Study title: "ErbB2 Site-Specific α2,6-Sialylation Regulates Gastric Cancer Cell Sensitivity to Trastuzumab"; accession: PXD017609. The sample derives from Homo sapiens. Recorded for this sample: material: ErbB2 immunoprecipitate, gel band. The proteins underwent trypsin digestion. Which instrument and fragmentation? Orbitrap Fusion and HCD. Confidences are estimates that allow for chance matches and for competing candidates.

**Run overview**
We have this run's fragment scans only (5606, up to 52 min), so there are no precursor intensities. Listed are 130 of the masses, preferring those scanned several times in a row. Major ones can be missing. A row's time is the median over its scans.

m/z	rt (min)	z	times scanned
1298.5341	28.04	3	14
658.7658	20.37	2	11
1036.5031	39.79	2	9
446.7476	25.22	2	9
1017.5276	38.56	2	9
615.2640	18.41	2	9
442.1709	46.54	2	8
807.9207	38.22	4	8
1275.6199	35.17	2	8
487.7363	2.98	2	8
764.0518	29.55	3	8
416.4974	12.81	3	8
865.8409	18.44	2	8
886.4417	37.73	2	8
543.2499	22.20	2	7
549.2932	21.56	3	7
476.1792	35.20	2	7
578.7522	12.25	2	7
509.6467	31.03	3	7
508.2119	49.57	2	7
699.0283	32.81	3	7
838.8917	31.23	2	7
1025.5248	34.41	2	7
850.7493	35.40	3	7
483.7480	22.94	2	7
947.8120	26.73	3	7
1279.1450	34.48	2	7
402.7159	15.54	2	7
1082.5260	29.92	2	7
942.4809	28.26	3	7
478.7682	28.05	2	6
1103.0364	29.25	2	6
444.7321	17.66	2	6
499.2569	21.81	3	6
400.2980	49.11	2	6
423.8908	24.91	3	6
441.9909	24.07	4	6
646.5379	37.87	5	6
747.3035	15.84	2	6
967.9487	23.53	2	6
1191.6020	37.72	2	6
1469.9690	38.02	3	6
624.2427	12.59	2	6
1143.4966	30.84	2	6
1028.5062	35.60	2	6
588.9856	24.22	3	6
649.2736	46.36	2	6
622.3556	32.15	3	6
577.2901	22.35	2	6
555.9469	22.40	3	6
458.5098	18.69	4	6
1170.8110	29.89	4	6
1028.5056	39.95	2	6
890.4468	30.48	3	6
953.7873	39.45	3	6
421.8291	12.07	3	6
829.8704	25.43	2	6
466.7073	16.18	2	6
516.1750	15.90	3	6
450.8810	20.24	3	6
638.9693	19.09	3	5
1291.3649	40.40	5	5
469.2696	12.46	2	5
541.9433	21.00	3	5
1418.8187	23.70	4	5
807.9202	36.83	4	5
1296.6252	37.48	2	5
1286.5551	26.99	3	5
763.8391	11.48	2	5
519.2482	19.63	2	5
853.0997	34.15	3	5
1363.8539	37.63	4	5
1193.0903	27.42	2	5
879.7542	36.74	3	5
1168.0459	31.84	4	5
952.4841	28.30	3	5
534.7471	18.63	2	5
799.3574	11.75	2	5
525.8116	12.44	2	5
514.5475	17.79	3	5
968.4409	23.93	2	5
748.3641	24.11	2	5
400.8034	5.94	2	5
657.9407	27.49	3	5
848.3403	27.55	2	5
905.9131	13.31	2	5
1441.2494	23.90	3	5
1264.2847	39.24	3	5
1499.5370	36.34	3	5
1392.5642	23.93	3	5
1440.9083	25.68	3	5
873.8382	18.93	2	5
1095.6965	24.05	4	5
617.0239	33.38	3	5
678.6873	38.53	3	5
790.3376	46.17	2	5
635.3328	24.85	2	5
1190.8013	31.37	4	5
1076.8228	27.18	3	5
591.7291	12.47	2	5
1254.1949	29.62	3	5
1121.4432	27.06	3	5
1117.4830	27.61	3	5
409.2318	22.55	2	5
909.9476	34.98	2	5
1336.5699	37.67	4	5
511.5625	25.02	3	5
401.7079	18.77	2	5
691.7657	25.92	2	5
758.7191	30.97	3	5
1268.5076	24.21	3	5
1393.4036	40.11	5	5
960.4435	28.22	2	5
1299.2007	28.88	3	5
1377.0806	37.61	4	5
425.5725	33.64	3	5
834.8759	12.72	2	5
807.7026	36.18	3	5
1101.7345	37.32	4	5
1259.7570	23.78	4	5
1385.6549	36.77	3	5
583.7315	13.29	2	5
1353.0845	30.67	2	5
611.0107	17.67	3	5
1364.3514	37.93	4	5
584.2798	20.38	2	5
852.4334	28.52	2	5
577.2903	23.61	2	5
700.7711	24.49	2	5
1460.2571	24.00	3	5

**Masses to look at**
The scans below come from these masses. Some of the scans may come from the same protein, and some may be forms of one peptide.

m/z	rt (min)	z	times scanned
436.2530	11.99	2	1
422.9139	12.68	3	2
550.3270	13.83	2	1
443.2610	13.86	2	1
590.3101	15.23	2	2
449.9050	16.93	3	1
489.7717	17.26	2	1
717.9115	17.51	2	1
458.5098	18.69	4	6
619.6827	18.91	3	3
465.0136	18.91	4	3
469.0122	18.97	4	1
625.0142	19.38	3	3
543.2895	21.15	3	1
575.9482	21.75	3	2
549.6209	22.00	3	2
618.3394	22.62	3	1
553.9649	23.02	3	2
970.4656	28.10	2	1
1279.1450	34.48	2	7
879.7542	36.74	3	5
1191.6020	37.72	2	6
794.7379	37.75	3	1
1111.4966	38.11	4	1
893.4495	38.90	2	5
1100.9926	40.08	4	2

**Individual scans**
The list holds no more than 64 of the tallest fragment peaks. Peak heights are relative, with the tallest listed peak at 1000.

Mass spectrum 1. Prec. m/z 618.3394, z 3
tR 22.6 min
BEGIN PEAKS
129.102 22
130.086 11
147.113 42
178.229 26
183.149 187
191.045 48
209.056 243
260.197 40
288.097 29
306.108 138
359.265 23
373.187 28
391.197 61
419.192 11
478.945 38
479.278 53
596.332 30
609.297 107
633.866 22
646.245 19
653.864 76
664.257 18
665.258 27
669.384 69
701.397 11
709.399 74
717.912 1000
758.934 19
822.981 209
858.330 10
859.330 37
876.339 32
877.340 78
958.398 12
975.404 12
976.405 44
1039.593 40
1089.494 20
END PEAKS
Possible identities:
1. EGPLPAARPAGATLERPK, carrying a sodium ion in place of a proton (+21.982 Da) at an undetermined site (0.40)
Protein: Receptor tyrosine-protein kinase erbB-2 (ERBB2, P04626), if the peptide is right
Fragment assignments:
y1	147.113
y10	1039.593
y12²⁺	633.866
y13²⁺	669.384
y14²⁺	717.912
y16²⁺	822.981
b2	209.056
b3	306.108
b4	419.192
y1-H2O	129.102
y1-NH3	130.086
y14-NH3²⁺	709.399
b2-H2O	191.045
b3-H2O	288.097
a4	391.197

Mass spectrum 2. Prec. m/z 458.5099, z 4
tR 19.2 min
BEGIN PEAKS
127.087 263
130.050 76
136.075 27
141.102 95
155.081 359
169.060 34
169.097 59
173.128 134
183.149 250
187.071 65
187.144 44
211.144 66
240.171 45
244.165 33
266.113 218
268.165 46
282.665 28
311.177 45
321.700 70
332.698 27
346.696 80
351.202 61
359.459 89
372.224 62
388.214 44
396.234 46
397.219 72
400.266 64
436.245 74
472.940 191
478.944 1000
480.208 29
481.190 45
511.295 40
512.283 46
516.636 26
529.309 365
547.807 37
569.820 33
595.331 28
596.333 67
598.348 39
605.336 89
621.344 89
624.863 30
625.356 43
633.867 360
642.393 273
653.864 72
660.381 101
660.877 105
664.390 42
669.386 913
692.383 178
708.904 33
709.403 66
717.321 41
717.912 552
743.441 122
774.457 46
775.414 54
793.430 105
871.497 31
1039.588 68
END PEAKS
Possible identities:
1. EGPLPAARPAGATLERPK (0.99)
Protein: Receptor tyrosine-protein kinase erbB-2 (ERBB2, P04626)
Fragment assignments:
y2	244.165
y3	400.266
y4	529.309
y5	642.393
y5²⁺	321.700
y6	743.441
y6²⁺	372.224
y8	871.497
y10	1039.588
y11²⁺	598.348
y12²⁺	633.867
y13²⁺	669.386
y14²⁺	717.912
y14³⁺	478.944
y15²⁺	774.457
y15³⁺	516.636
b2	187.071
y4-H2O	511.295
y4-NH3	512.283
y12-H2O²⁺	624.863
y13-H2O²⁺	660.381
y13-NH3²⁺	660.877
y14-H2O²⁺	708.904
y14-NH3²⁺	709.403
b2-H2O	169.060
b3-H2O	266.113
b8-NH3	775.414
int. GP-CO	127.087
int. PA-CO	141.102
int. GP	155.081
int. PA	169.097
int. PL-CO	183.149
int. PL	211.144
int. GPL	268.165
int. PAAR	396.234

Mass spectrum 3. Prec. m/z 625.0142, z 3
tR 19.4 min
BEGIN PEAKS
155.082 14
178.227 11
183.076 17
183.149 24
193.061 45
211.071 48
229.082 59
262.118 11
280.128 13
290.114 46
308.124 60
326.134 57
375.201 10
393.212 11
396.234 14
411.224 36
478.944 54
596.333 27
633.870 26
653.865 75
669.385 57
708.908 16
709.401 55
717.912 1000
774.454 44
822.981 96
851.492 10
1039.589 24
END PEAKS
Possible identities:
1. [+42.0106]-EGPLPAARPAGATLERPK (0.35)
Protein: Receptor tyrosine-protein kinase erbB-2 (ERBB2, P04626), if the peptide is right
Fragment assignments:
y10	1039.589
y12²⁺	633.870
y13²⁺	669.385
y14²⁺	717.912
y15²⁺	774.454
y16²⁺	822.981
y17²⁺	851.492
b2	229.082
b3	326.134
y14-H2O²⁺	708.908
y14-NH3²⁺	709.401
b2-H2O	211.071
b3-H2O	308.124
int. GP	155.082
int. PAAR	396.234

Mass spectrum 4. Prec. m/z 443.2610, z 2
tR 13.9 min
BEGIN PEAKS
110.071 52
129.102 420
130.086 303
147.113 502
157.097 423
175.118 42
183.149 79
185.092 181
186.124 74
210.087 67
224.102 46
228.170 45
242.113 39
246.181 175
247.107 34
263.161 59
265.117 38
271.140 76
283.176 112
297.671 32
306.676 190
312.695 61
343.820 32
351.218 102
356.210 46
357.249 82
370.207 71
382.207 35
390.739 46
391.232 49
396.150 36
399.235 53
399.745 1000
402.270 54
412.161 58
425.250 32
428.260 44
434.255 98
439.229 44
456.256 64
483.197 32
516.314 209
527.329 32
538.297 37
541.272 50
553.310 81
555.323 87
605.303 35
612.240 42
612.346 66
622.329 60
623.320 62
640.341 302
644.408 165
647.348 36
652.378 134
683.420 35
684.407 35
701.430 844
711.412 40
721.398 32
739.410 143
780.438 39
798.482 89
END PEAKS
Possible identities:
1. SPGKNGVVK (0.99)
Protein: Receptor tyrosine-protein kinase erbB-2 (ERBB2, P04626)
Fragment assignments:
y1	147.113
y2	246.181
y4	402.270
y5	516.314
y6	644.408
y7	701.430
y7²⁺	351.218
y8	798.482
y8²⁺	399.745
b2	185.092
b3	242.113
b4	370.207
b6	541.272
b6²⁺	271.140
b7	640.341
b8	739.410
y1-H2O	129.102
y1-NH3	130.086
y2-H2O	228.170
y7-NH3	684.407
y8-NH3²⁺	391.232
b3-H2O	224.102
b7-H2O	622.329
b7-NH3	623.320
b8-H2O	721.398
a2	157.097
a7	612.346
a8	711.412
prec-H2O²⁺	434.255
int. GK	186.124
int. PGK	283.176
int. KNGV	399.235
int. PGKNGV	553.310

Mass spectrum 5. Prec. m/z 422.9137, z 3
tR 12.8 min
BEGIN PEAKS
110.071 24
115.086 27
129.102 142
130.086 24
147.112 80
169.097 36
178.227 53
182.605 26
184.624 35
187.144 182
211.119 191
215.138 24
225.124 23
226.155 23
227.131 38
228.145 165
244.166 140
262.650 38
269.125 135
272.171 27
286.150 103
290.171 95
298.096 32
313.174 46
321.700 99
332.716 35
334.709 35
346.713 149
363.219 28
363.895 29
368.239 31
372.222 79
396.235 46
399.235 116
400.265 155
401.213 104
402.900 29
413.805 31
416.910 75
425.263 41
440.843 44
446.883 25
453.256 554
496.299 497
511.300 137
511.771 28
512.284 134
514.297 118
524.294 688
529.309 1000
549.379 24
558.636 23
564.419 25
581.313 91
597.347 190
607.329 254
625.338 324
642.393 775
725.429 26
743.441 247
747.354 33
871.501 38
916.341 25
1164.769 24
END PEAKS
Relative to scan 2, this peptide measures about 564.29 Da lighter. The peaks in common include that scan's y2, y3, y4, y5, y5²⁺, y6, y6²⁺ and y8.
Possible identities:
1. ARPAGATLERPK (0.99)
Protein: Receptor tyrosine-protein kinase erbB-2 (ERBB2, P04626)
Fragment assignments:
y1	147.112
y2	244.166
y3	400.265
y4	529.309
y5	642.393
y5²⁺	321.700
y6	743.441
y6²⁺	372.222
y8	871.501
y11³⁺	399.235
b2	228.145
b4	396.235
b5	453.256
b5²⁺	227.131
b6	524.294
b6²⁺	262.650
b7	625.338
b7²⁺	313.174
b10²⁺	512.284
y1-H2O	129.102
y1-NH3	130.086
y2-H2O	226.155
y4-H2O	511.300
y6-H2O	725.429
y6-H2O²⁺	363.219
b2-NH3	211.119
b7-H2O	607.329
a4	368.239
a5	425.263
a6	496.299
a7	597.347
prec-H2O³⁺	416.910
int. PA	169.097
int. TL-CO	187.144
int. TL	215.138
int. ER	286.150

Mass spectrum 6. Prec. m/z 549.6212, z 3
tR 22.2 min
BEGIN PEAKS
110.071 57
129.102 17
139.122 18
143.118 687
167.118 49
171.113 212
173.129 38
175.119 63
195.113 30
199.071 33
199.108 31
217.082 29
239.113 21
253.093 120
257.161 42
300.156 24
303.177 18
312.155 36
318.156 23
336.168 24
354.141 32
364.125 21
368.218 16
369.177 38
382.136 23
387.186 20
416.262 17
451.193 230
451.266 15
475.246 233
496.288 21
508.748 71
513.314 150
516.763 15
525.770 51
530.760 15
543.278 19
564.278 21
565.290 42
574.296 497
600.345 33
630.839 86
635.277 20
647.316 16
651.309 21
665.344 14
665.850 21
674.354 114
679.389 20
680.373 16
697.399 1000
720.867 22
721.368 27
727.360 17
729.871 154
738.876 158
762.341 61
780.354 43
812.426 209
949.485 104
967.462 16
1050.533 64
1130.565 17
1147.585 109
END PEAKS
Possible identities:
1. GLQ[+0.9840]SLPTHDPSPLQR (0.99)
Protein: Receptor tyrosine-protein kinase erbB-2 (ERBB2, P04626)
Fragment assignments:
y1	175.119
y2	303.177
y3	416.262
y4	513.314
y4²⁺	257.161
y5	600.345
y6	697.399
y7	812.426
y8	949.485
y8²⁺	475.246
y9	1050.533
y9²⁺	525.770
y10	1147.585
y10²⁺	574.296
y11²⁺	630.839
y12²⁺	674.354
y13²⁺	738.876
b2	171.113
b3	300.156
b4	387.186
y4-NH3	496.288
y6-H2O	679.389
y9-H2O²⁺	516.763
y10-NH3	1130.565
y10-H2O²⁺	565.290
y12-H2O²⁺	665.344
y13-H2O²⁺	729.871
b4-H2O	369.177
a2	143.118
int. Q[+0.9840]S-H2O	199.071
int. PT	199.108
int. Q[+0.9840]S	217.082
int. TH	239.113
int. HD	253.093
int. PTH-H2O	318.156
int. PTH	336.168
int. THD	354.141
int. PTHD	451.193
int. PTHDPS	635.277
imm. H	110.071
y12-H2O²⁺ M+1	665.850

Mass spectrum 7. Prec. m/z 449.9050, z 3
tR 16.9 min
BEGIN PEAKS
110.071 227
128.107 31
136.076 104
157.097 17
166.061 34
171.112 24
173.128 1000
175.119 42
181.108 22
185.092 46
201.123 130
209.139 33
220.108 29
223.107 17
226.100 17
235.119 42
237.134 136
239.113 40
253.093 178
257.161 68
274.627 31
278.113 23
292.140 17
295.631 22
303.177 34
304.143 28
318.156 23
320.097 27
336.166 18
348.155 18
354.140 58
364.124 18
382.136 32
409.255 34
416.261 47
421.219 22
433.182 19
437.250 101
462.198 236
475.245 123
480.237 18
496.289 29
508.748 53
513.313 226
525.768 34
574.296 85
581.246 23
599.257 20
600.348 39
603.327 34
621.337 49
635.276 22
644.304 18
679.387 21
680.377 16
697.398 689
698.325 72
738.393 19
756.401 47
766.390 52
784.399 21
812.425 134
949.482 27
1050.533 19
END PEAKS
Against scan 6, the neutral mass is about 299.15 Da lighter. The peaks in common include scan 6's y5, y6, y7, y8, y8²⁺, y9, y9²⁺ and y10²⁺.
Possible identities:
1. SLPTHDPSPLQR (0.99)
Protein: Receptor tyrosine-protein kinase erbB-2 (ERBB2, P04626)
Fragment assignments:
y1	175.119
y2	303.177
y3	416.261
y4	513.313
y4²⁺	257.161
y5	600.348
y6	697.398
y7	812.425
y8	949.482
y8²⁺	475.245
y9	1050.533
y9²⁺	525.768
y10²⁺	574.296
b2	201.123
y4-NH3	496.289
y6-H2O	679.387
y6-NH3	680.377
a2	173.128
int. PS-CO	157.097
int. PS	185.092
int. TH	239.113
int. HD	253.093
int. PTH-H2O	318.156
int. PTH	336.166
int. THD	354.140
int. PTHDPS	635.276
imm. H	110.071

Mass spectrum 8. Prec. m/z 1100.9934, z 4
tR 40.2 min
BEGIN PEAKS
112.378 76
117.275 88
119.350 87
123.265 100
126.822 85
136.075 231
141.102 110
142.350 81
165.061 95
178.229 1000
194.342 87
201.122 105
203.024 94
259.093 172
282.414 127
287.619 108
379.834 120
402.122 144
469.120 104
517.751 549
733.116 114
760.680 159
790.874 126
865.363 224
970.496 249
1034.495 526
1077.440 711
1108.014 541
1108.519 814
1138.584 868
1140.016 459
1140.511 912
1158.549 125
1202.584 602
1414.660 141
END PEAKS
Possible identities:
1. SLLEDDDMGDLVDAEEYLVPQQGFFC[+57.0215]PDPAPGAGGM[+15.9949]VHHR (0.20)
2. SLLEDDDMGDLVDAEEYLVPQQGFFC[+57.0215]PDPAP[+15.9949]GAGGMVHHR (0.15)
Protein: Receptor tyrosine-protein kinase erbB-2 (ERBB2, P04626), if the peptide is right
Fragment assignments for the leading candidate:
y10	1034.495
y10²⁺	517.751
y12	1202.584
y14	1414.660
y21²⁺	1140.016
b2	201.122
y10-CH4SO	970.496
y12-CH4SO	1138.584
y21-CH4SO²⁺	1108.014
imm. Y	136.075
y21-CH4SO²⁺ M+1	1108.519
y21²⁺ M+1	1140.511

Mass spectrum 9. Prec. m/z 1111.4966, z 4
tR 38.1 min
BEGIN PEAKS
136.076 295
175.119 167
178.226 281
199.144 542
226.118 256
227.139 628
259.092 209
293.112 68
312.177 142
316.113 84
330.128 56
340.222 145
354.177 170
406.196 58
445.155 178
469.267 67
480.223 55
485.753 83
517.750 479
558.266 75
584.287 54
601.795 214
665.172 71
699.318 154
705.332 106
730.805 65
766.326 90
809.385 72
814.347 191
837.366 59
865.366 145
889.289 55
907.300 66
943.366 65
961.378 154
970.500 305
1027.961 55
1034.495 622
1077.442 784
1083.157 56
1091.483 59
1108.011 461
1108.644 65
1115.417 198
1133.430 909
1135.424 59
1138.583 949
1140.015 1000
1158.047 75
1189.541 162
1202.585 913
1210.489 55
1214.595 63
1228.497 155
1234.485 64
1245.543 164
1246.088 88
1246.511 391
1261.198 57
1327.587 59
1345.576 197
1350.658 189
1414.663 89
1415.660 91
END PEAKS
Possible identities: unknown

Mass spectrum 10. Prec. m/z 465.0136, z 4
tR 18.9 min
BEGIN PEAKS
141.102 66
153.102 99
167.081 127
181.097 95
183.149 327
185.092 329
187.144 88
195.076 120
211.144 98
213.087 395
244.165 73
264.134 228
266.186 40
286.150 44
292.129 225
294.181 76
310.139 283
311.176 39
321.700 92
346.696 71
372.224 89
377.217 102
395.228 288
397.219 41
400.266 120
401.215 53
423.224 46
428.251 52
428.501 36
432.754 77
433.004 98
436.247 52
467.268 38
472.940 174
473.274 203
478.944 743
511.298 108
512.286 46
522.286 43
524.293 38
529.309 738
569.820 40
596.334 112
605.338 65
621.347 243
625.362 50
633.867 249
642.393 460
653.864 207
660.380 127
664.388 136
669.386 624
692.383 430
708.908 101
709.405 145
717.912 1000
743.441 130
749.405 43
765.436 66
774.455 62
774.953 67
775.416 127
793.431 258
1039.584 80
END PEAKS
Compared with scan 2, the neutral mass is about 26.01 Da heavier. The peaks in common include scan 2's y6, y6²⁺, y10, y12²⁺, y13²⁺, y14²⁺, y14³⁺ and y15²⁺. Moved by the same mass: that scan's b2 to 213.087.
Possible identities:
1. [+26.0157]-EGPLPAARPAGATLERPK (0.80)
Protein: Receptor tyrosine-protein kinase erbB-2 (ERBB2, P04626), if the peptide is right
Fragment assignments:
y2	244.165
y3	400.266
y4	529.309
y5	642.393
y5²⁺	321.700
y6	743.441
y6²⁺	372.224
y10	1039.584
y12²⁺	633.867
y13²⁺	669.386
y14²⁺	717.912
y14³⁺	478.944
y15²⁺	774.455
b2	213.087
b3	310.139
b4	423.224
b11²⁺	522.286
y4-H2O	511.298
y4-NH3	512.286
y5-NH3	625.362
y13-H2O²⁺	660.380
y14-H2O²⁺	708.908
y14-NH3²⁺	709.405
b2-H2O	195.076
b3-H2O	292.129
b8-NH3²⁺	401.215
a2	185.092
a4	395.228
int. PL-CO	183.149
int. PL	211.144
int. ER	286.150
y15²⁺ M+1	774.953

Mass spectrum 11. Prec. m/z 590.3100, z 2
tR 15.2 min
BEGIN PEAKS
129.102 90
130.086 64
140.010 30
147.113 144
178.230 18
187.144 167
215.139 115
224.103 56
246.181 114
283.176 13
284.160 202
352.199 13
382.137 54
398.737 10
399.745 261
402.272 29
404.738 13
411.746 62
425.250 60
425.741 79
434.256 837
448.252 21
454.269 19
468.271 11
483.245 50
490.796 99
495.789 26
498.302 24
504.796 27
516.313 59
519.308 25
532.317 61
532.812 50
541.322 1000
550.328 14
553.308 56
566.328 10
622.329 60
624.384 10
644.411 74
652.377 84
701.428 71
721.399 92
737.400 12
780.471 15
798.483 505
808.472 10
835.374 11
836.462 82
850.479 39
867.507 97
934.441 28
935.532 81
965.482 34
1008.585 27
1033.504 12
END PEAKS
Compared with scan 4, this peptide measures about 294.10 Da heavier. Recurring here: scan 4's y1, y2, y4, y5, y6, y7, y8 and y8²⁺. Moved by the same mass: that scan's b6 to 835.374 (b8 here), b7 to 934.441 (b9 here), b8 to 1033.504 (b10 here).
Possible identities:
1. TLS[+79.9663]PGKNGVVK (0.99)
Protein: Receptor tyrosine-protein kinase erbB-2 (ERBB2, P04626)
Fragment assignments:
y1	147.113
y2	246.181
y4	402.272
y5	516.313
y6	644.411
y7	701.428
y8	798.483
y8²⁺	399.745
y9	965.482
y9²⁺	483.245
b2	215.139
b3	382.137
b8	835.374
b9	934.441
b10	1033.504
y1-H2O	129.102
y1-NH3	130.086
y9-H3PO4	867.507
y9-H3PO4²⁺	434.256
y10-H3PO4²⁺	490.796
b3-H3PO4	284.160
b6-H3PO4	566.328
b8-H3PO4	737.400
b9-H3PO4	836.462
b10-H3PO4	935.532
b10-H3PO4²⁺	468.271
a2	187.144
prec-H3PO4²⁺	541.322
int. PGK	283.176
int. PGKNGV	553.308

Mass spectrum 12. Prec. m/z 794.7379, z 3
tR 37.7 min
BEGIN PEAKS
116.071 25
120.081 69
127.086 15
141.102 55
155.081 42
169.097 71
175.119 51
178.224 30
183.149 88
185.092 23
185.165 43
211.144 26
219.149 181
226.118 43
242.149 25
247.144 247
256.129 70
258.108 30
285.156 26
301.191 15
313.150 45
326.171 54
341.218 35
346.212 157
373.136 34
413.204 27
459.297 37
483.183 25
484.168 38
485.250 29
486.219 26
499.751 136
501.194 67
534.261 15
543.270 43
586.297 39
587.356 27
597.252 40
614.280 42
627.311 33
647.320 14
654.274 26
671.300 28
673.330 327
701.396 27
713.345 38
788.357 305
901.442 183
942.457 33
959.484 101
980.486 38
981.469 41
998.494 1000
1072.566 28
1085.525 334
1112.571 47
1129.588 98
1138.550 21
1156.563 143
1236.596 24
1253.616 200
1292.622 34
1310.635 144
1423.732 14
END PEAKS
Possible identities:
1. FVVIQNE[+14.0157]DLGPASPLDSTFYR (0.75)
2. FVVIQNED[+14.0157]LGPASPLDSTFYR (0.15)
Protein: Receptor tyrosine-protein kinase erbB-2 (ERBB2, P04626)
Fragment assignments for the leading candidate:
y1	175.119
y3	485.250
y4	586.297
y5	673.330
y6	788.357
y7	901.442
y8	998.494
y8²⁺	499.751
y9	1085.525
y9²⁺	543.270
y10	1156.563
y11	1253.616
y11²⁺	627.311
y12	1310.635
y13	1423.732
b2	247.144
b3	346.212
b4	459.297
b5	587.356
b6	701.396
b8	959.484
b9	1072.566
b10	1129.588
y8-H2O	980.486
y8-NH3	981.469
y9-H2O²⁺	534.261
y10-H2O	1138.550
y11-NH3	1236.596
y12-H2O	1292.622
b8-NH3	942.457
b10-NH3	1112.571
a2	219.149
int. GP-CO	127.086
int. PA-CO	141.102
int. GP	155.081
int. PA	169.097
int. PL-CO	183.149
int. SP	185.092
int. PL	211.144
int. GPA	226.118
int. IQ	242.149
int. PAS	256.129
int. NE[+14.0157]	258.108
int. GPAS	313.150
int. PLD	326.171
int. VIQ	341.218
int. NE[+14.0157]D	373.136
int. SPLD	413.204
int. NE[+14.0157]DL	486.219
int. QNE[+14.0157]D	501.194
imm. F	120.081

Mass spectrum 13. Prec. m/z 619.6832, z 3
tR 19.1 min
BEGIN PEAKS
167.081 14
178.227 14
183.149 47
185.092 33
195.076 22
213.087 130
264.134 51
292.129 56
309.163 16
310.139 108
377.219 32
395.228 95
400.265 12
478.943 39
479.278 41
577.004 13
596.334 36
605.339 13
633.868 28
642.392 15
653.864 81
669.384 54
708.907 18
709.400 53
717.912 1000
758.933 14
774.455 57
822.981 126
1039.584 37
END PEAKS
Possible identities:
1. [+26.0157]-EGPLPAARPAGATLERPK (0.35)
Protein: Receptor tyrosine-protein kinase erbB-2 (ERBB2, P04626), if the peptide is right
Fragment assignments:
y3	400.265
y5	642.392
y10	1039.584
y12²⁺	633.868
y13²⁺	669.384
y14²⁺	717.912
y15²⁺	774.455
y16²⁺	822.981
b2	213.087
b3	310.139
y14-H2O²⁺	708.907
y14-NH3²⁺	709.400
b2-H2O	195.076
b3-H2O	292.129
a2	185.092

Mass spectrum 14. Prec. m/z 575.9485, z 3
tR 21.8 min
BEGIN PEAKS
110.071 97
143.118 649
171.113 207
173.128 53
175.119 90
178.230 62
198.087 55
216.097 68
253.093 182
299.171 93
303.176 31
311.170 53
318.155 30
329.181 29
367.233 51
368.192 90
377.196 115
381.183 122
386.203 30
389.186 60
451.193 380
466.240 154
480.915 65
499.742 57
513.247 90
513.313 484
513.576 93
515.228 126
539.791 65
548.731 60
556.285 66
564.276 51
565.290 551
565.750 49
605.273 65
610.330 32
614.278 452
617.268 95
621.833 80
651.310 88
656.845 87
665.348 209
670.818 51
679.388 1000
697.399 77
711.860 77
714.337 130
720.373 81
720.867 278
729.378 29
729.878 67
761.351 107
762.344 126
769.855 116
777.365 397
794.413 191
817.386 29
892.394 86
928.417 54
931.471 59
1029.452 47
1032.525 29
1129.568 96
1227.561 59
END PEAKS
Relative to scan 6, the neutral mass is about 78.98 Da heavier. Shared peaks include that scan's b2, y1, y2 and y4.
Possible identities:
1. GLQSLPTHDPS[+79.9663]PLQR (0.99)
Protein: Receptor tyrosine-protein kinase erbB-2 (ERBB2, P04626)
Fragment assignments:
y1	175.119
y2	303.176
y4	513.313
y6	777.365
y6²⁺	389.186
y7	892.394
y8	1029.452
y8²⁺	515.228
y9²⁺	565.750
y10	1227.561
y10²⁺	614.278
y11²⁺	670.818
y12²⁺	714.337
b2	171.113
b3	299.171
b4	386.203
y7-H3PO4	794.413
y9-H3PO4	1032.525
y10-H3PO4	1129.568
y10-H3PO4²⁺	565.290
y10-H2O²⁺	605.273
y11-H3PO4²⁺	621.833
y12-H3PO4²⁺	665.348
y13-H3PO4²⁺	729.378
y13-NH3²⁺	769.855
b4-H2O	368.192
b9-H2O	931.471
a2	143.118
int. QS-H2O	198.087
int. QS	216.097
int. HD	253.093
int. LQS-H2O	311.170
int. LQS	329.181
int. PTHD	451.193
imm. H	110.071

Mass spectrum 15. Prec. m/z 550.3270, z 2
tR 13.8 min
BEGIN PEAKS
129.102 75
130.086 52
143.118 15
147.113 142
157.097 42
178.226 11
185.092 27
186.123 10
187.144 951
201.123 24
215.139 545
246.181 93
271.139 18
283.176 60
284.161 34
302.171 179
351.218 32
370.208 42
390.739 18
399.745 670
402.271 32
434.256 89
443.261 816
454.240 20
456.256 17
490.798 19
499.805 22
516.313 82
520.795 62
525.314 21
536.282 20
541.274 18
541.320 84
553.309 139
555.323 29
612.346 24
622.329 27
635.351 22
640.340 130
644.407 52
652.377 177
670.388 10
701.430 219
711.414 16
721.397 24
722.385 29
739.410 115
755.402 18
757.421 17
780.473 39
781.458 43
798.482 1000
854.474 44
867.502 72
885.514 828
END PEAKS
Relative to scan 11, this peptide measures about 79.97 Da lighter. The peaks in common include scan 11's y1, y2, y4, y5, y6, y7, y8 and y8²⁺. Shifted by that mass, divided by the ion's charge: scan 11's b3 to 302.171, b8 to 755.402, b9 to 854.474, y9 to 885.514, y9²⁺ to 443.261.
Possible identities:
1. TLSPGKNGVVK (0.99)
Protein: Receptor tyrosine-protein kinase erbB-2 (ERBB2, P04626)
Fragment assignments:
y1	147.113
y2	246.181
y4	402.271
y5	516.313
y6	644.407
y7	701.430
y7²⁺	351.218
y8	798.482
y8²⁺	399.745
y9	885.514
y9²⁺	443.261
y10²⁺	499.805
b2	215.139
b3	302.171
b8	755.402
b9	854.474
y1-H2O	129.102
y1-NH3	130.086
y8-NH3	781.458
y9-H2O	867.502
y9-H2O²⁺	434.256
y10-H2O²⁺	490.798
b3-H2O	284.161
a2	187.144
prec-H2O²⁺	541.320
int. GV	157.097
int. SP	185.092
int. GK	186.123
int. LS	201.123
int. NGV	271.139
int. PGK	283.176
int. SPGK	370.208
int. PGKNG	454.240
int. PGKNGV	553.309

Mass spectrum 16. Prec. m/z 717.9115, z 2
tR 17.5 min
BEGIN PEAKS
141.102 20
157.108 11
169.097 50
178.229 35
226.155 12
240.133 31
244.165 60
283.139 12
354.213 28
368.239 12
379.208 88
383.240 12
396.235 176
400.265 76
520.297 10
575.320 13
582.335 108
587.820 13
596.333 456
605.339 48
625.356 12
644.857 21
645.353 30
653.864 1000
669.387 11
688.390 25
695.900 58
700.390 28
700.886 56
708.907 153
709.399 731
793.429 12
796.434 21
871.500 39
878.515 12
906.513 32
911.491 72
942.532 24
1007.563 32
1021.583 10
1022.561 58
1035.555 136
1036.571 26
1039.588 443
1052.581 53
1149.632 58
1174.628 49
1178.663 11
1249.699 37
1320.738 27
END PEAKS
Against scan 5, this peptide measures about 168.09 Da heavier. Shared peaks include that scan's y2, y3 and y8. Shifted by that mass, divided by the ion's charge: that scan's b2 to 396.235 (b4 here), b7 to 793.429 (b9 here), b10²⁺ to 596.333 (b12²⁺ here).
Possible identities:
1. PAARPAGATLERPK (0.99)
Protein: Receptor tyrosine-protein kinase erbB-2 (ERBB2, P04626)
Fragment assignments:
y2	244.165
y3	400.265
y8	871.500
y9	942.532
y10	1039.588
y10²⁺	520.297
y13²⁺	669.387
b2	169.097
b3	240.133
b4	396.235
b9	793.429
b10	906.513
b11	1035.555
b12²⁺	596.333
b13²⁺	644.857
y2-H2O	226.155
y3-NH3	383.240
y10-H2O	1021.583
y10-NH3	1022.561
y11-NH3	1178.663
y12-NH3	1249.699
y13-NH3	1320.738
b4-NH3	379.208
b12-NH3	1174.628
b12-NH3²⁺	587.820
a2	141.102
a4	368.239
a10	878.515
a11	1007.563
prec-H2O²⁺	708.907
prec-NH3²⁺	709.399
b13²⁺ M+1	645.353

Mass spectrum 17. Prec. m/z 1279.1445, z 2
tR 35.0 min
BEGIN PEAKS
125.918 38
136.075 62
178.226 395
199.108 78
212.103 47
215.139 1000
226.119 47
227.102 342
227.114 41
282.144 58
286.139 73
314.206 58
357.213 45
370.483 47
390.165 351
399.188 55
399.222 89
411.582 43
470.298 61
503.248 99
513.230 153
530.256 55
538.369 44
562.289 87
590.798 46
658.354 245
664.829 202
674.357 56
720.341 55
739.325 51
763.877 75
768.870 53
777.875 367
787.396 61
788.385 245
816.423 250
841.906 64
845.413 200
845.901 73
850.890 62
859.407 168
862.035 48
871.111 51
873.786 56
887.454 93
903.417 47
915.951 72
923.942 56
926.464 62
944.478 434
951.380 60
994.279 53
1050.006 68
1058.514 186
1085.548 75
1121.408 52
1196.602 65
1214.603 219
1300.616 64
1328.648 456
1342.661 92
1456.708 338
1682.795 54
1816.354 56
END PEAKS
Possible identities:
1. GAPPSTFKGTPTAENPEYLGLDVPV (0.90)
Protein: Receptor tyrosine-protein kinase erbB-2 (ERBB2, P04626)
Fragment assignments:
y2	215.139
y3	314.206
b3	226.119
b10	944.478
b14	1342.661
b15	1456.708
b17	1682.795
b17²⁺	841.906
b10-H2O	926.464
b13-NH3	1196.602
b15-NH3²⁺	720.341
b16-NH3²⁺	768.870
int. PPS	282.144
int. PST	286.139
int. PEY	390.165
int. PTAE	399.188
int. LGLD	399.222
int. PEYL	503.248
int. PTAEN	513.230
int. PPSTF	530.256
int. PPSTFK	658.354
imm. Y	136.075

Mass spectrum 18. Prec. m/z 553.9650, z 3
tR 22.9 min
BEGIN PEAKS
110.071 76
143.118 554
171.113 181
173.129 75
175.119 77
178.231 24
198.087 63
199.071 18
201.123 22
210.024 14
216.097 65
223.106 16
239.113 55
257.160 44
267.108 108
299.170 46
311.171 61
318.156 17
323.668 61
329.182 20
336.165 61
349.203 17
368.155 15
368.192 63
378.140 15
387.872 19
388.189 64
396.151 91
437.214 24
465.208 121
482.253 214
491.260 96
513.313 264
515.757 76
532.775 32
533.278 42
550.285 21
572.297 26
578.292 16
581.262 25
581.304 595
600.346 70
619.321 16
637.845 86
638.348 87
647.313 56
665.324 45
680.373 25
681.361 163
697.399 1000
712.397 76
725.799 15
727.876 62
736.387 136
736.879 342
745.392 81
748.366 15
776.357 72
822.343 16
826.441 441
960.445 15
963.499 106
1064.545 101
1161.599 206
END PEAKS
Possible identities: no reliable match

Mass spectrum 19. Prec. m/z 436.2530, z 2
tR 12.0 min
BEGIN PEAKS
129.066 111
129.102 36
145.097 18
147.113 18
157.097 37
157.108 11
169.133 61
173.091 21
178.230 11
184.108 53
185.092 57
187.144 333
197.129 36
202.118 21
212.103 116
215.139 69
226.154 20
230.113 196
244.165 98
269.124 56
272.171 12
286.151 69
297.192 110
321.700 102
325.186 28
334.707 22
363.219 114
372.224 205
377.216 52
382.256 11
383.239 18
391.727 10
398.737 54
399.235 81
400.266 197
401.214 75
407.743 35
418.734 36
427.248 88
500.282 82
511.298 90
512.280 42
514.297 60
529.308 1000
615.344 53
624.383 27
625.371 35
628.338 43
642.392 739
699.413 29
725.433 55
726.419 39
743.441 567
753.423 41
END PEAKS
Against scan 5, the neutral mass is about 395.23 Da lighter. The peaks in common include scan 5's y1, y2, y3, y4, y5, y5²⁺, y6 and y6²⁺. Shifted by that mass: that scan's b6 to 129.066 (b2 here), b7 to 230.113 (b3 here).
Possible identities:
1. GATLERPK (0.99)
Protein: Receptor tyrosine-protein kinase erbB-2 (ERBB2, P04626)
Fragment assignments:
y1	147.113
y2	244.165
y3	400.266
y4	529.308
y5	642.392
y5²⁺	321.700
y6	743.441
y6²⁺	372.224
y7²⁺	407.743
b2	129.066
b3	230.113
b6	628.338
y1-H2O	129.102
y2-H2O	226.154
y3-H2O	382.256
y3-NH3	383.239
y4-H2O	511.298
y4-NH3	512.280
y5-H2O	624.383
y5-NH3	625.371
y6-H2O	725.433
y6-NH3	726.419
y6-H2O²⁺	363.219
y7-H2O²⁺	398.737
b3-H2O	212.103
b4-H2O	325.186
a3	202.118
prec-H2O²⁺	427.248
int. AT-CO	145.097
int. AT	173.091
int. TL-CO	187.144
int. TL-H2O	197.129
int. TL	215.139
int. ER	286.151
int. LER	399.235
int. TLER	500.282

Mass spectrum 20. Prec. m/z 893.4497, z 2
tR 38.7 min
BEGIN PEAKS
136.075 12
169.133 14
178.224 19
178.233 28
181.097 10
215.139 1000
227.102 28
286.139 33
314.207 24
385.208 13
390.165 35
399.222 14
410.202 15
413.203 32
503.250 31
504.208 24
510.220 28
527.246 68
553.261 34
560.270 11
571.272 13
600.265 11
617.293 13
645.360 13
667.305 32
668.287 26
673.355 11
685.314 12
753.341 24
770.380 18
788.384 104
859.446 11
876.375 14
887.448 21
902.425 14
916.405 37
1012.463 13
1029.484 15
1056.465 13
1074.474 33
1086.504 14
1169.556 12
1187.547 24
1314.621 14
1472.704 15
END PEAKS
Possible identities:
1. GTPTAE[+14.0157]NPEYLGLDVPV (0.40)
Protein: Receptor tyrosine-protein kinase erbB-2 (ERBB2, P04626), if the peptide is right
Fragment assignments:
y2	215.139
y3	314.207
b6	571.272
b7	685.314
b10	1074.474
b5-H2O	410.202
b6-H2O	553.261
b7-H2O	667.305
b7-NH3	668.287
b10-H2O	1056.465
b11-H2O	1169.556
int. PE	227.102
int. GLD	286.139
int. GLDV	385.208
int. PEY	390.165
int. LGLD	399.222
int. PTAE[+14.0157]	413.203
int. PEYL	503.250
int. NPEY	504.208
int. PTAE[+14.0157]N	527.246
int. PEYLG	560.270
int. PEYLGL	673.355
imm. Y	136.075

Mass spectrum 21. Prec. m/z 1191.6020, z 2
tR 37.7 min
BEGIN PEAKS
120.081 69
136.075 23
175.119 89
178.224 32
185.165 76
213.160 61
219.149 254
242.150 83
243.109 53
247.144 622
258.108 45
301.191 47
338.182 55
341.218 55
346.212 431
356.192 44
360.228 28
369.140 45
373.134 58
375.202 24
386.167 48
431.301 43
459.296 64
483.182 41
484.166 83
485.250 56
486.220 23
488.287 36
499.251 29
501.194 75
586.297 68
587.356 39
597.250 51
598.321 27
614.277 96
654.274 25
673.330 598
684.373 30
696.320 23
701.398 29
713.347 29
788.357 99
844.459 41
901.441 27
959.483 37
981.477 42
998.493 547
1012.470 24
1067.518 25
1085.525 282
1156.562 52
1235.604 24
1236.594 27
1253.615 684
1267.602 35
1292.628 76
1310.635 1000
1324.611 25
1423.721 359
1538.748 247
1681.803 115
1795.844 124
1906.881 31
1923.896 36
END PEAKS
Possible identities:
1. FVVIQNE[+14.0157]DLGPASPLDSTFYR (0.90)
Protein: Receptor tyrosine-protein kinase erbB-2 (ERBB2, P04626)
Fragment assignments:
y1	175.119
y2	338.182
y3	485.250
y4	586.297
y5	673.330
y6	788.357
y7	901.441
y8	998.493
y9	1085.525
y10	1156.562
y11	1253.615
y12	1310.635
y13	1423.721
y14	1538.748
y15	1681.803
y16	1795.844
y17	1923.896
b2	247.144
b3	346.212
b4	459.296
b5	587.356
b6	701.398
b7	844.459
b8	959.483
y9-H2O	1067.518
y11-H2O	1235.604
y11-NH3	1236.594
y12-H2O	1292.628
y17-NH3	1906.881
b6-NH3	684.373
a2	219.149
a4	431.301
int. VI-CO	185.165
int. VI	213.160
int. IQ	242.150
int. QN	243.109
int. NE[+14.0157]	258.108
int. VIQ	341.218
int. IQN	356.192
int. NE[+14.0157]D	373.134
int. QNE[+14.0157]	386.167
int. NE[+14.0157]DL	486.220
int. IQNE[+14.0157]	499.251
int. QNE[+14.0157]D	501.194
imm. F	120.081
imm. Y	136.075

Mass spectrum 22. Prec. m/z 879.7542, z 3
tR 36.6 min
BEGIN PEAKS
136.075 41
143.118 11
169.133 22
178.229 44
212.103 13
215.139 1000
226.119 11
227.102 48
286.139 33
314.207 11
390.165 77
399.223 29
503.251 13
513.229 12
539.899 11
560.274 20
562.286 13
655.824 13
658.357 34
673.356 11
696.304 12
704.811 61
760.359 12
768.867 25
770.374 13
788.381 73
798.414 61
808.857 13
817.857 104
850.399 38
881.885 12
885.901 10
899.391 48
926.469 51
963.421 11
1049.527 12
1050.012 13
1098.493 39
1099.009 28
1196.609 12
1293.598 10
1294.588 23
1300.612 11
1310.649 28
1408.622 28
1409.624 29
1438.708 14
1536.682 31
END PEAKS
Against scan 17, this peptide measures about 79.97 Da heavier. Shared peaks include that scan's b3, y2 and y3. Shifted by that mass, divided by the ion's charge: that scan's b15 to 1536.682, b17²⁺ to 881.885.
Possible identities:
1. GAPPSTFKGT[+79.9663]PTAENPEYLGLDVPV (0.50)
2. GAPPS[+79.9663]TFKGTPTAENPEYLGLDVPV (0.20)
3. GAPPST[+79.9663]FKGTPTAENPEYLGLDVPV (0.05)
Protein: Receptor tyrosine-protein kinase erbB-2 (ERBB2, P04626), if the peptide is right
Fragment assignments for the leading candidate:
y2	215.139
y3	314.207
b3	226.119
b13	1293.598
b15	1536.682
b17²⁺	881.885
b18²⁺	963.421
b10-H3PO4	926.469
b15-H3PO4	1438.708
b16-NH3²⁺	808.857
int. NP	212.103
int. PE	227.102
int. PST	286.139
int. PEY	390.165
int. LGLD	399.223
int. PEYL	503.251
int. PTAEN	513.229
int. PEYLG	560.274
int. PPSTFK	658.357
int. PEYLGL	673.356
imm. Y	136.075

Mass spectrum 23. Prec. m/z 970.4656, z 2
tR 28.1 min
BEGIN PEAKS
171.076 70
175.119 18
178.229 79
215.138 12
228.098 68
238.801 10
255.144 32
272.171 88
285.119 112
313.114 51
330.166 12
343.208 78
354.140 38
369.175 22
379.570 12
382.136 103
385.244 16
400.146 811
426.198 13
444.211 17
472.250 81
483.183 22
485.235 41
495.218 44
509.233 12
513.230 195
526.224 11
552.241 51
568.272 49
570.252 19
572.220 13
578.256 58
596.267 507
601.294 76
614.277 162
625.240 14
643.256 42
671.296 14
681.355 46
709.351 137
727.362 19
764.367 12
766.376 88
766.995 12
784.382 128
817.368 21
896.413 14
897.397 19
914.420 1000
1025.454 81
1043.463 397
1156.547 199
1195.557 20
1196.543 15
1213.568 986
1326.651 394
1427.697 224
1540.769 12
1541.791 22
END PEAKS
Possible identities:
1. [+26.0157]-SGGGDLTLGLEPSEEEAPR (0.90)
Protein: Receptor tyrosine-protein kinase erbB-2 (ERBB2, P04626)
Fragment assignments:
y1	175.119
y2	272.171
y3	343.208
y4	472.250
y5	601.294
y7	817.368
y8	914.420
y9	1043.463
y10	1156.547
y11	1213.568
y12	1326.651
y13	1427.697
b2	171.076
b3	228.098
b4	285.119
b5	400.146
b6	513.230
b7	614.277
b8	727.362
b9	784.382
y2-NH3	255.144
y8-H2O	896.413
y8-NH3	897.397
y9-H2O	1025.454
y11-H2O	1195.557
y11-NH3	1196.543
b5-H2O	382.136
b6-H2O	495.218
b7-H2O	596.267
b8-H2O	709.351
b9-H2O	766.376
a6	485.235
int. LT	215.138
int. DLT	330.166
int. LTLG	385.244
int. PSEEE	572.220
int. PSEEEA	643.256

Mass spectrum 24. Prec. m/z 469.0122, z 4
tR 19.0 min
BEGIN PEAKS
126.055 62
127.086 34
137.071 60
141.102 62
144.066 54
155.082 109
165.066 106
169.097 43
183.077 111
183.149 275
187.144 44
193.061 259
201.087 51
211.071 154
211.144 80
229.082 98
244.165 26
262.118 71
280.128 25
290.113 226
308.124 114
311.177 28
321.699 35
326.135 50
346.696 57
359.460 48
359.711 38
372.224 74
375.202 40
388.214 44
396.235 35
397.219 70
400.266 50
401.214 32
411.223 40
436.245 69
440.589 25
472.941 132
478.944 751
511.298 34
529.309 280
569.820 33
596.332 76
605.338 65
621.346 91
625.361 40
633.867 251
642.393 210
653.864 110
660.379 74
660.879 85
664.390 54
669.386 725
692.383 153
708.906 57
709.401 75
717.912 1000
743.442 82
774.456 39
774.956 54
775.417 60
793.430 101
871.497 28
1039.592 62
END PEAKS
Against scan 2, this peptide measures about 42.01 Da heavier. Shared peaks include scan 2's y6²⁺, y8, y10, y12²⁺, y13²⁺, y14²⁺, y14³⁺ and y15²⁺. Moved by the same mass: scan 2's b2 to 229.082.
Possible identities:
1. [+42.0106]-EGPLPAARPAGATLERPK (0.75)
Protein: Receptor tyrosine-protein kinase erbB-2 (ERBB2, P04626), if the peptide is right
Fragment assignments:
y2	244.165
y3	400.266
y4	529.309
y5	642.393
y5²⁺	321.699
y6	743.442
y6²⁺	372.224
y8	871.497
y10	1039.592
y12²⁺	633.867
y13²⁺	669.386
y14²⁺	717.912
y14³⁺	478.944
y15²⁺	774.456
b2	229.082
b3	326.135
y4-H2O	511.298
y5-NH3	625.361
y13-H2O²⁺	660.379
y13-NH3²⁺	660.879
y14-H2O²⁺	708.906
y14-NH3²⁺	709.401
b2-H2O	211.071
b3-H2O	308.124
a1	144.066
a2	201.087
int. GP-CO	127.086
int. PA-CO	141.102
int. GP	155.082
int. PA	169.097
int. PL-CO	183.149
int. PL	211.144
int. PAAR	396.235
y15²⁺ M+1	774.956

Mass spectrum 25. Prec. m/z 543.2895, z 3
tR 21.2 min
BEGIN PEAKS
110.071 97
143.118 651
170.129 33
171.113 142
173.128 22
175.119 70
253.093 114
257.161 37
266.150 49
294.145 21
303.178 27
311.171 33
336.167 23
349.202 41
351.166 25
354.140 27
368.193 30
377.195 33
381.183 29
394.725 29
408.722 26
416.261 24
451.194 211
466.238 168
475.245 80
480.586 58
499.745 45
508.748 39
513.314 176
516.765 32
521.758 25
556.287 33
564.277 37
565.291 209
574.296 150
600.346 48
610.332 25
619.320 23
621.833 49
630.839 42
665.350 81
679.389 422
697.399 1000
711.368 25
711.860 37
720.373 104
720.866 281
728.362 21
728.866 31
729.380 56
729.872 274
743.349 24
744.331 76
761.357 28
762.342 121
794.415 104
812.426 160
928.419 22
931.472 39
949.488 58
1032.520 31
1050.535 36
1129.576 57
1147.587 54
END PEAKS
Compared with scan 6, this peptide measures about 19.00 Da lighter. Recurring here: scan 6's y6, y7, y8, y8²⁺, y9, y10, y10²⁺ and y11²⁺. Shifted by that mass, divided by the ion's charge: that scan's b4 to 368.193, y13²⁺ to 729.380.
Possible identities:
1. GLQS[-18.0106]LPTHDPSPLQR (0.75)
2. GLQSLPT[-18.0106]HDPSPLQR (0.15)
Protein: Receptor tyrosine-protein kinase erbB-2 (ERBB2, P04626)
Fragment assignments for the leading candidate:
y1	175.119
y2	303.178
y3	416.261
y4	513.314
y4²⁺	257.161
y5	600.346
y6	697.399
y6²⁺	349.202
y7	812.426
y8	949.488
y8²⁺	475.245
y9	1050.535
y10	1147.587
y10²⁺	574.296
y11²⁺	630.839
y12²⁺	665.350
y13²⁺	729.380
b2	171.113
b4	368.193
b8²⁺	408.722
b9	931.472
b9²⁺	466.238
y7-H2O	794.415
y9-H2O	1032.520
y9-H2O²⁺	516.765
y10-H2O	1129.576
y10-H2O²⁺	565.291
y11-H2O²⁺	621.833
y13-H2O²⁺	720.373
y13-NH3²⁺	720.866
b4-NH3	351.166
a2	143.118
int. HD	253.093
int. LQS[-18.0106]	311.171
int. PTH	336.167
int. THD	354.140
int. PTHD	451.194
imm. H	110.071

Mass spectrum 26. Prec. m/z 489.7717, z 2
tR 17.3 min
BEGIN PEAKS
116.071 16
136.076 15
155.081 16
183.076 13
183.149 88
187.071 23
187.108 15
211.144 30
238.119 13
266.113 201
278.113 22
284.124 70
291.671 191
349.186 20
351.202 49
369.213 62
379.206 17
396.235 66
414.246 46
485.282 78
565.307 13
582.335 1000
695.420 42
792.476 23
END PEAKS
Relative to scan 2, the neutral mass is about 852.48 Da lighter. The peaks in common include that scan's b2. Shifted by that mass, divided by the ion's charge: scan 2's y10 to 187.108 (y2 here), y14²⁺ to 291.671 (y6²⁺ here).
Possible identities:
1. EGPLPAARPA (0.99)
Protein: Receptor tyrosine-protein kinase erbB-2 (ERBB2, P04626)
Fragment assignments:
y2	187.108
y4	414.246
y5	485.282
y6	582.335
y6²⁺	291.671
y7	695.420
y8	792.476
b2	187.071
b3	284.124
y4-H2O	396.235
b3-H2O	266.113
int. GP	155.081
int. PL-CO	183.149
int. PL	211.144

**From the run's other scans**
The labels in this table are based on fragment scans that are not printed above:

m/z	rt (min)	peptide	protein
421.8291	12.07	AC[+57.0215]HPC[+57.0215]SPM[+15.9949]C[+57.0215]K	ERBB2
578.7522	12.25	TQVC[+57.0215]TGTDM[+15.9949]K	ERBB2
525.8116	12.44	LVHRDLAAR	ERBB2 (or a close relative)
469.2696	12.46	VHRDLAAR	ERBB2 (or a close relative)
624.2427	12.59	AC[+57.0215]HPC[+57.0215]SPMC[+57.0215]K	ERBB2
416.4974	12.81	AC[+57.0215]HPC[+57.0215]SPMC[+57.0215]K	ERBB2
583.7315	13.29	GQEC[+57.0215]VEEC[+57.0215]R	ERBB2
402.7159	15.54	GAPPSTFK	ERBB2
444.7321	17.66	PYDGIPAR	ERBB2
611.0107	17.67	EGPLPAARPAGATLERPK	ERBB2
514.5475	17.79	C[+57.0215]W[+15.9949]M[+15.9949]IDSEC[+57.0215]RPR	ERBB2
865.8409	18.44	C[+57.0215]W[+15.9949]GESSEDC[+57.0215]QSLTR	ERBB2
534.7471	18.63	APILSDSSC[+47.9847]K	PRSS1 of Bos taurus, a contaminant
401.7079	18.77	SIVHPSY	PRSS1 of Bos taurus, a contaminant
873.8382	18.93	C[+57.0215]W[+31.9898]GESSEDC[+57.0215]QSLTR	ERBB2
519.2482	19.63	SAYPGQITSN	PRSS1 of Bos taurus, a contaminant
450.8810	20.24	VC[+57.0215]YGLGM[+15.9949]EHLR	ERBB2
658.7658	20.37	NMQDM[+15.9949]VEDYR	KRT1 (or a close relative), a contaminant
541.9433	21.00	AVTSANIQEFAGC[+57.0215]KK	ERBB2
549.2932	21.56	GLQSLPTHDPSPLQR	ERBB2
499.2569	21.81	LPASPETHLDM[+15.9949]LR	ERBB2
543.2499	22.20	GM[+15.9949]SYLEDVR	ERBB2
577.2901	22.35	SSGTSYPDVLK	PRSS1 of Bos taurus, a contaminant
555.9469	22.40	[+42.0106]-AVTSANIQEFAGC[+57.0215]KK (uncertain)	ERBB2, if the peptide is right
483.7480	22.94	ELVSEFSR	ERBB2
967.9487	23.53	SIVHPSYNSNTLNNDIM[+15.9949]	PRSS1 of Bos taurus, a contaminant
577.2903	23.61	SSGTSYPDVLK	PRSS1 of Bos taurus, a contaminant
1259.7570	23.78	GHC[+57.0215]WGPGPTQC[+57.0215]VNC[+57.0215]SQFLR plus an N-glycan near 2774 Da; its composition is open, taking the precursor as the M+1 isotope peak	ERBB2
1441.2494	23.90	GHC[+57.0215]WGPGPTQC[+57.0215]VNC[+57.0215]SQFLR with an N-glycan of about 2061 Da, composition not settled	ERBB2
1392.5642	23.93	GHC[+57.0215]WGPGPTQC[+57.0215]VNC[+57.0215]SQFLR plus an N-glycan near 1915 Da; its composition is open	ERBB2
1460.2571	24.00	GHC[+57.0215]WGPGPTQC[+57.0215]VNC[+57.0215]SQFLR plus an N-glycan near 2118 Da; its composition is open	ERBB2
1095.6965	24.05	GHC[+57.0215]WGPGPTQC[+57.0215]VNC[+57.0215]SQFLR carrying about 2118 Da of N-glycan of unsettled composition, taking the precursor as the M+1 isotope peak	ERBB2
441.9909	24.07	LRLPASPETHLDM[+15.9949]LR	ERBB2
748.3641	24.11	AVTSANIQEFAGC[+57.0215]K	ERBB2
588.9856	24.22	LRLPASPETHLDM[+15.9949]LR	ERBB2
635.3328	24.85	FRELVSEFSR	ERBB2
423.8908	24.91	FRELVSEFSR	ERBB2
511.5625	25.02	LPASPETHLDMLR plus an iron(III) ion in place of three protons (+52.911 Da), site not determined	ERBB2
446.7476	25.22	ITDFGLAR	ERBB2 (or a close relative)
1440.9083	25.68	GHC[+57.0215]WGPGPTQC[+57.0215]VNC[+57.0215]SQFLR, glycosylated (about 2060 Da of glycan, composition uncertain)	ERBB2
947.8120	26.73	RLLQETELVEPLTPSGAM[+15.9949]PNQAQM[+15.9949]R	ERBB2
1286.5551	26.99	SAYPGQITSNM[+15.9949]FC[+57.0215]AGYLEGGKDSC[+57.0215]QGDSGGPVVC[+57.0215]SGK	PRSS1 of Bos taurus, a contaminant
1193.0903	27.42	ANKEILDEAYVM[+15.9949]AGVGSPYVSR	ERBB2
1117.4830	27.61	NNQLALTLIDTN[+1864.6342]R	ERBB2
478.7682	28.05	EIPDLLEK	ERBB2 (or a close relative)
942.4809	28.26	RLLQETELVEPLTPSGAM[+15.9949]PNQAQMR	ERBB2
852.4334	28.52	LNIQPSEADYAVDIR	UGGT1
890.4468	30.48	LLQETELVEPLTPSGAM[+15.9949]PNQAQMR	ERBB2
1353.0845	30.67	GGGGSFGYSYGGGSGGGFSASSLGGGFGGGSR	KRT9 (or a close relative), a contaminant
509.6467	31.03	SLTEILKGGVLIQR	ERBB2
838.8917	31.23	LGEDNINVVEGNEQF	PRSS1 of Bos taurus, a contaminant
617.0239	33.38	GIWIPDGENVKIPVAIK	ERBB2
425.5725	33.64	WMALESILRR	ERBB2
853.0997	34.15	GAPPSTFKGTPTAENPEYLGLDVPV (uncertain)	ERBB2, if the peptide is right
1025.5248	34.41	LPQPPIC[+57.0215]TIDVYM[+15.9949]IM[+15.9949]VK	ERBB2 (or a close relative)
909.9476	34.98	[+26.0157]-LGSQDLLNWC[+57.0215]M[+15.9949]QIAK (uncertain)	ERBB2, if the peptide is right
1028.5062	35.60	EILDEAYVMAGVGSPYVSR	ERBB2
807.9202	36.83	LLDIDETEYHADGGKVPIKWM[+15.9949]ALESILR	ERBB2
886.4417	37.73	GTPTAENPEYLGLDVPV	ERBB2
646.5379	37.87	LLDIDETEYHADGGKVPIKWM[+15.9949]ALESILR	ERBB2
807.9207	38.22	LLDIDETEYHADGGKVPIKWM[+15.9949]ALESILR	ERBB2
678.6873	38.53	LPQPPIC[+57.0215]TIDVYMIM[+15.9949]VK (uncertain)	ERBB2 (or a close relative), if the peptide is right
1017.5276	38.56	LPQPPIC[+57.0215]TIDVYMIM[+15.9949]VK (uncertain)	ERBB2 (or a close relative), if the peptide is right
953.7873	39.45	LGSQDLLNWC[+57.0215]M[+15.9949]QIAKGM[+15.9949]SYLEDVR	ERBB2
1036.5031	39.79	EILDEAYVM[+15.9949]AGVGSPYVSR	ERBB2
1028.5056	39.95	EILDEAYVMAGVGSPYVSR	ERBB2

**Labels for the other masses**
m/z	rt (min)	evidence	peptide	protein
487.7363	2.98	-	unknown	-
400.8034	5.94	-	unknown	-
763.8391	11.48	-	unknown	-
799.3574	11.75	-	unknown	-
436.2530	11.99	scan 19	GATLERPK	ERBB2
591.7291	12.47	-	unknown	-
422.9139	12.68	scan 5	ARPAGATLERPK	ERBB2
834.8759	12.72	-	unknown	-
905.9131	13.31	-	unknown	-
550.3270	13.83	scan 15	TLSPGKNGVVK	ERBB2
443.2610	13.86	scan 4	SPGKNGVVK	ERBB2
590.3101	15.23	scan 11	TLS[+79.9663]PGKNGVVK	ERBB2
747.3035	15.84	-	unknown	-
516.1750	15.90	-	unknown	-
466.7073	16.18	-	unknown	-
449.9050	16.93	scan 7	SLPTHDPSPLQR	ERBB2
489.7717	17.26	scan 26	EGPLPAARPA	ERBB2
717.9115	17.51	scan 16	PAARPAGATLERPK	ERBB2
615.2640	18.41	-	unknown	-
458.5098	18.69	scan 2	EGPLPAARPAGATLERPK	ERBB2
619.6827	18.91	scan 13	[+26.0157]-EGPLPAARPAGATLERPK (only a guess)	ERBB2, if the peptide is right
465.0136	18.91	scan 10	[+26.0157]-EGPLPAARPAGATLERPK (uncertain)	ERBB2, if the peptide is right
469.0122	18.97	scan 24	[+42.0106]-EGPLPAARPAGATLERPK (uncertain)	ERBB2, if the peptide is right
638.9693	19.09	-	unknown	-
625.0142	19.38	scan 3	[+42.0106]-EGPLPAARPAGATLERPK (only a guess)	ERBB2, if the peptide is right
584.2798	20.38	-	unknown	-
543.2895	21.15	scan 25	GLQS[-18.0106]LPTHDPSPLQR (site uncertain)	ERBB2
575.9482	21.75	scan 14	GLQSLPTHDPS[+79.9663]PLQR	ERBB2
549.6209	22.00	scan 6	GLQ[+0.9840]SLPTHDPSPLQR	ERBB2
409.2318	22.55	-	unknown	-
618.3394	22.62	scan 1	EGPLPAARPAGATLERPK, carrying a sodium ion in place of a proton (+21.982 Da) at an undetermined site (only a guess)	ERBB2, if the peptide is right
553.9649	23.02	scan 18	unknown	-
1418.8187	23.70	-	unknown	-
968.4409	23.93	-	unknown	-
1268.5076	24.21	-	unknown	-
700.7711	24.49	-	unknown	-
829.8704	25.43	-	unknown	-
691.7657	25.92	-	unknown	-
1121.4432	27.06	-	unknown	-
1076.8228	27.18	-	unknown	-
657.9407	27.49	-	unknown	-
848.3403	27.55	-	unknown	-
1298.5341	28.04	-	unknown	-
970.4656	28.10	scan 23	[+26.0157]-SGGGDLTLGLEPSEEEAPR	ERBB2
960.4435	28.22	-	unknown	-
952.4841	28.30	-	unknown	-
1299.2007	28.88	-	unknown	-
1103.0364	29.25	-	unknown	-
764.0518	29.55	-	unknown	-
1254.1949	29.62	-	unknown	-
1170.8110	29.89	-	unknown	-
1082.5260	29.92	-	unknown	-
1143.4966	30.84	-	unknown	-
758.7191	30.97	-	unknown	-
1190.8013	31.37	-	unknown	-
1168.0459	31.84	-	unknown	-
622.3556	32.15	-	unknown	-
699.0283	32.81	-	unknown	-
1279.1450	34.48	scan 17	GAPPSTFKGTPTAENPEYLGLDVPV	ERBB2
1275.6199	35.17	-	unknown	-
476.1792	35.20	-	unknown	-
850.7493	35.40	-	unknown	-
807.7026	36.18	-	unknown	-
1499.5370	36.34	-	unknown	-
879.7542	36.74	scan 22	GAPPSTFKGT[+79.9663]PTAENPEYLGLDVPV (uncertain)	ERBB2, if the peptide is right
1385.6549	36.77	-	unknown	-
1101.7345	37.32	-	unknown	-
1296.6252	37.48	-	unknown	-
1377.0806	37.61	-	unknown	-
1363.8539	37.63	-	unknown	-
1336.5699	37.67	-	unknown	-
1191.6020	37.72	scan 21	FVVIQNE[+14.0157]DLGPASPLDSTFYR	ERBB2
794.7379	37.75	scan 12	FVVIQNE[+14.0157]DLGPASPLDSTFYR (site uncertain)	ERBB2
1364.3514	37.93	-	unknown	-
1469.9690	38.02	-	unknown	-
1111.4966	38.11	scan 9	unknown	-
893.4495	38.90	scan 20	GTPTAE[+14.0157]NPEYLGLDVPV (only a guess)	ERBB2, if the peptide is right
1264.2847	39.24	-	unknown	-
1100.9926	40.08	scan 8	SLLEDDDMGDLVDAEEYLVPQQGFFC[+57.0215]PDPAPGAGGM[+15.9949]VHHR (only a guess)	ERBB2, if the peptide is right
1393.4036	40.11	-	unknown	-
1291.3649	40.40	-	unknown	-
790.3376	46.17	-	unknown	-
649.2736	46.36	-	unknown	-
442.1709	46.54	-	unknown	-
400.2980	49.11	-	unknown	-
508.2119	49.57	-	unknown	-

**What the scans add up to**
- Scans 2, 4, 5, 6, 7, 11, 12, 14, 15, 16, 17, 19, 21, 23, 25 and 26: 12 peptides of Receptor tyrosine-protein kinase erbB-2 (ERBB2, P04626). These scans cover residues 986-1006, 1054-1072, 1097-1111, 1154-1182 and 1231-1255 of its 1255 residues. Scans 1, 3, 8, 10, 13, 20, 22 and 24 may belong here too.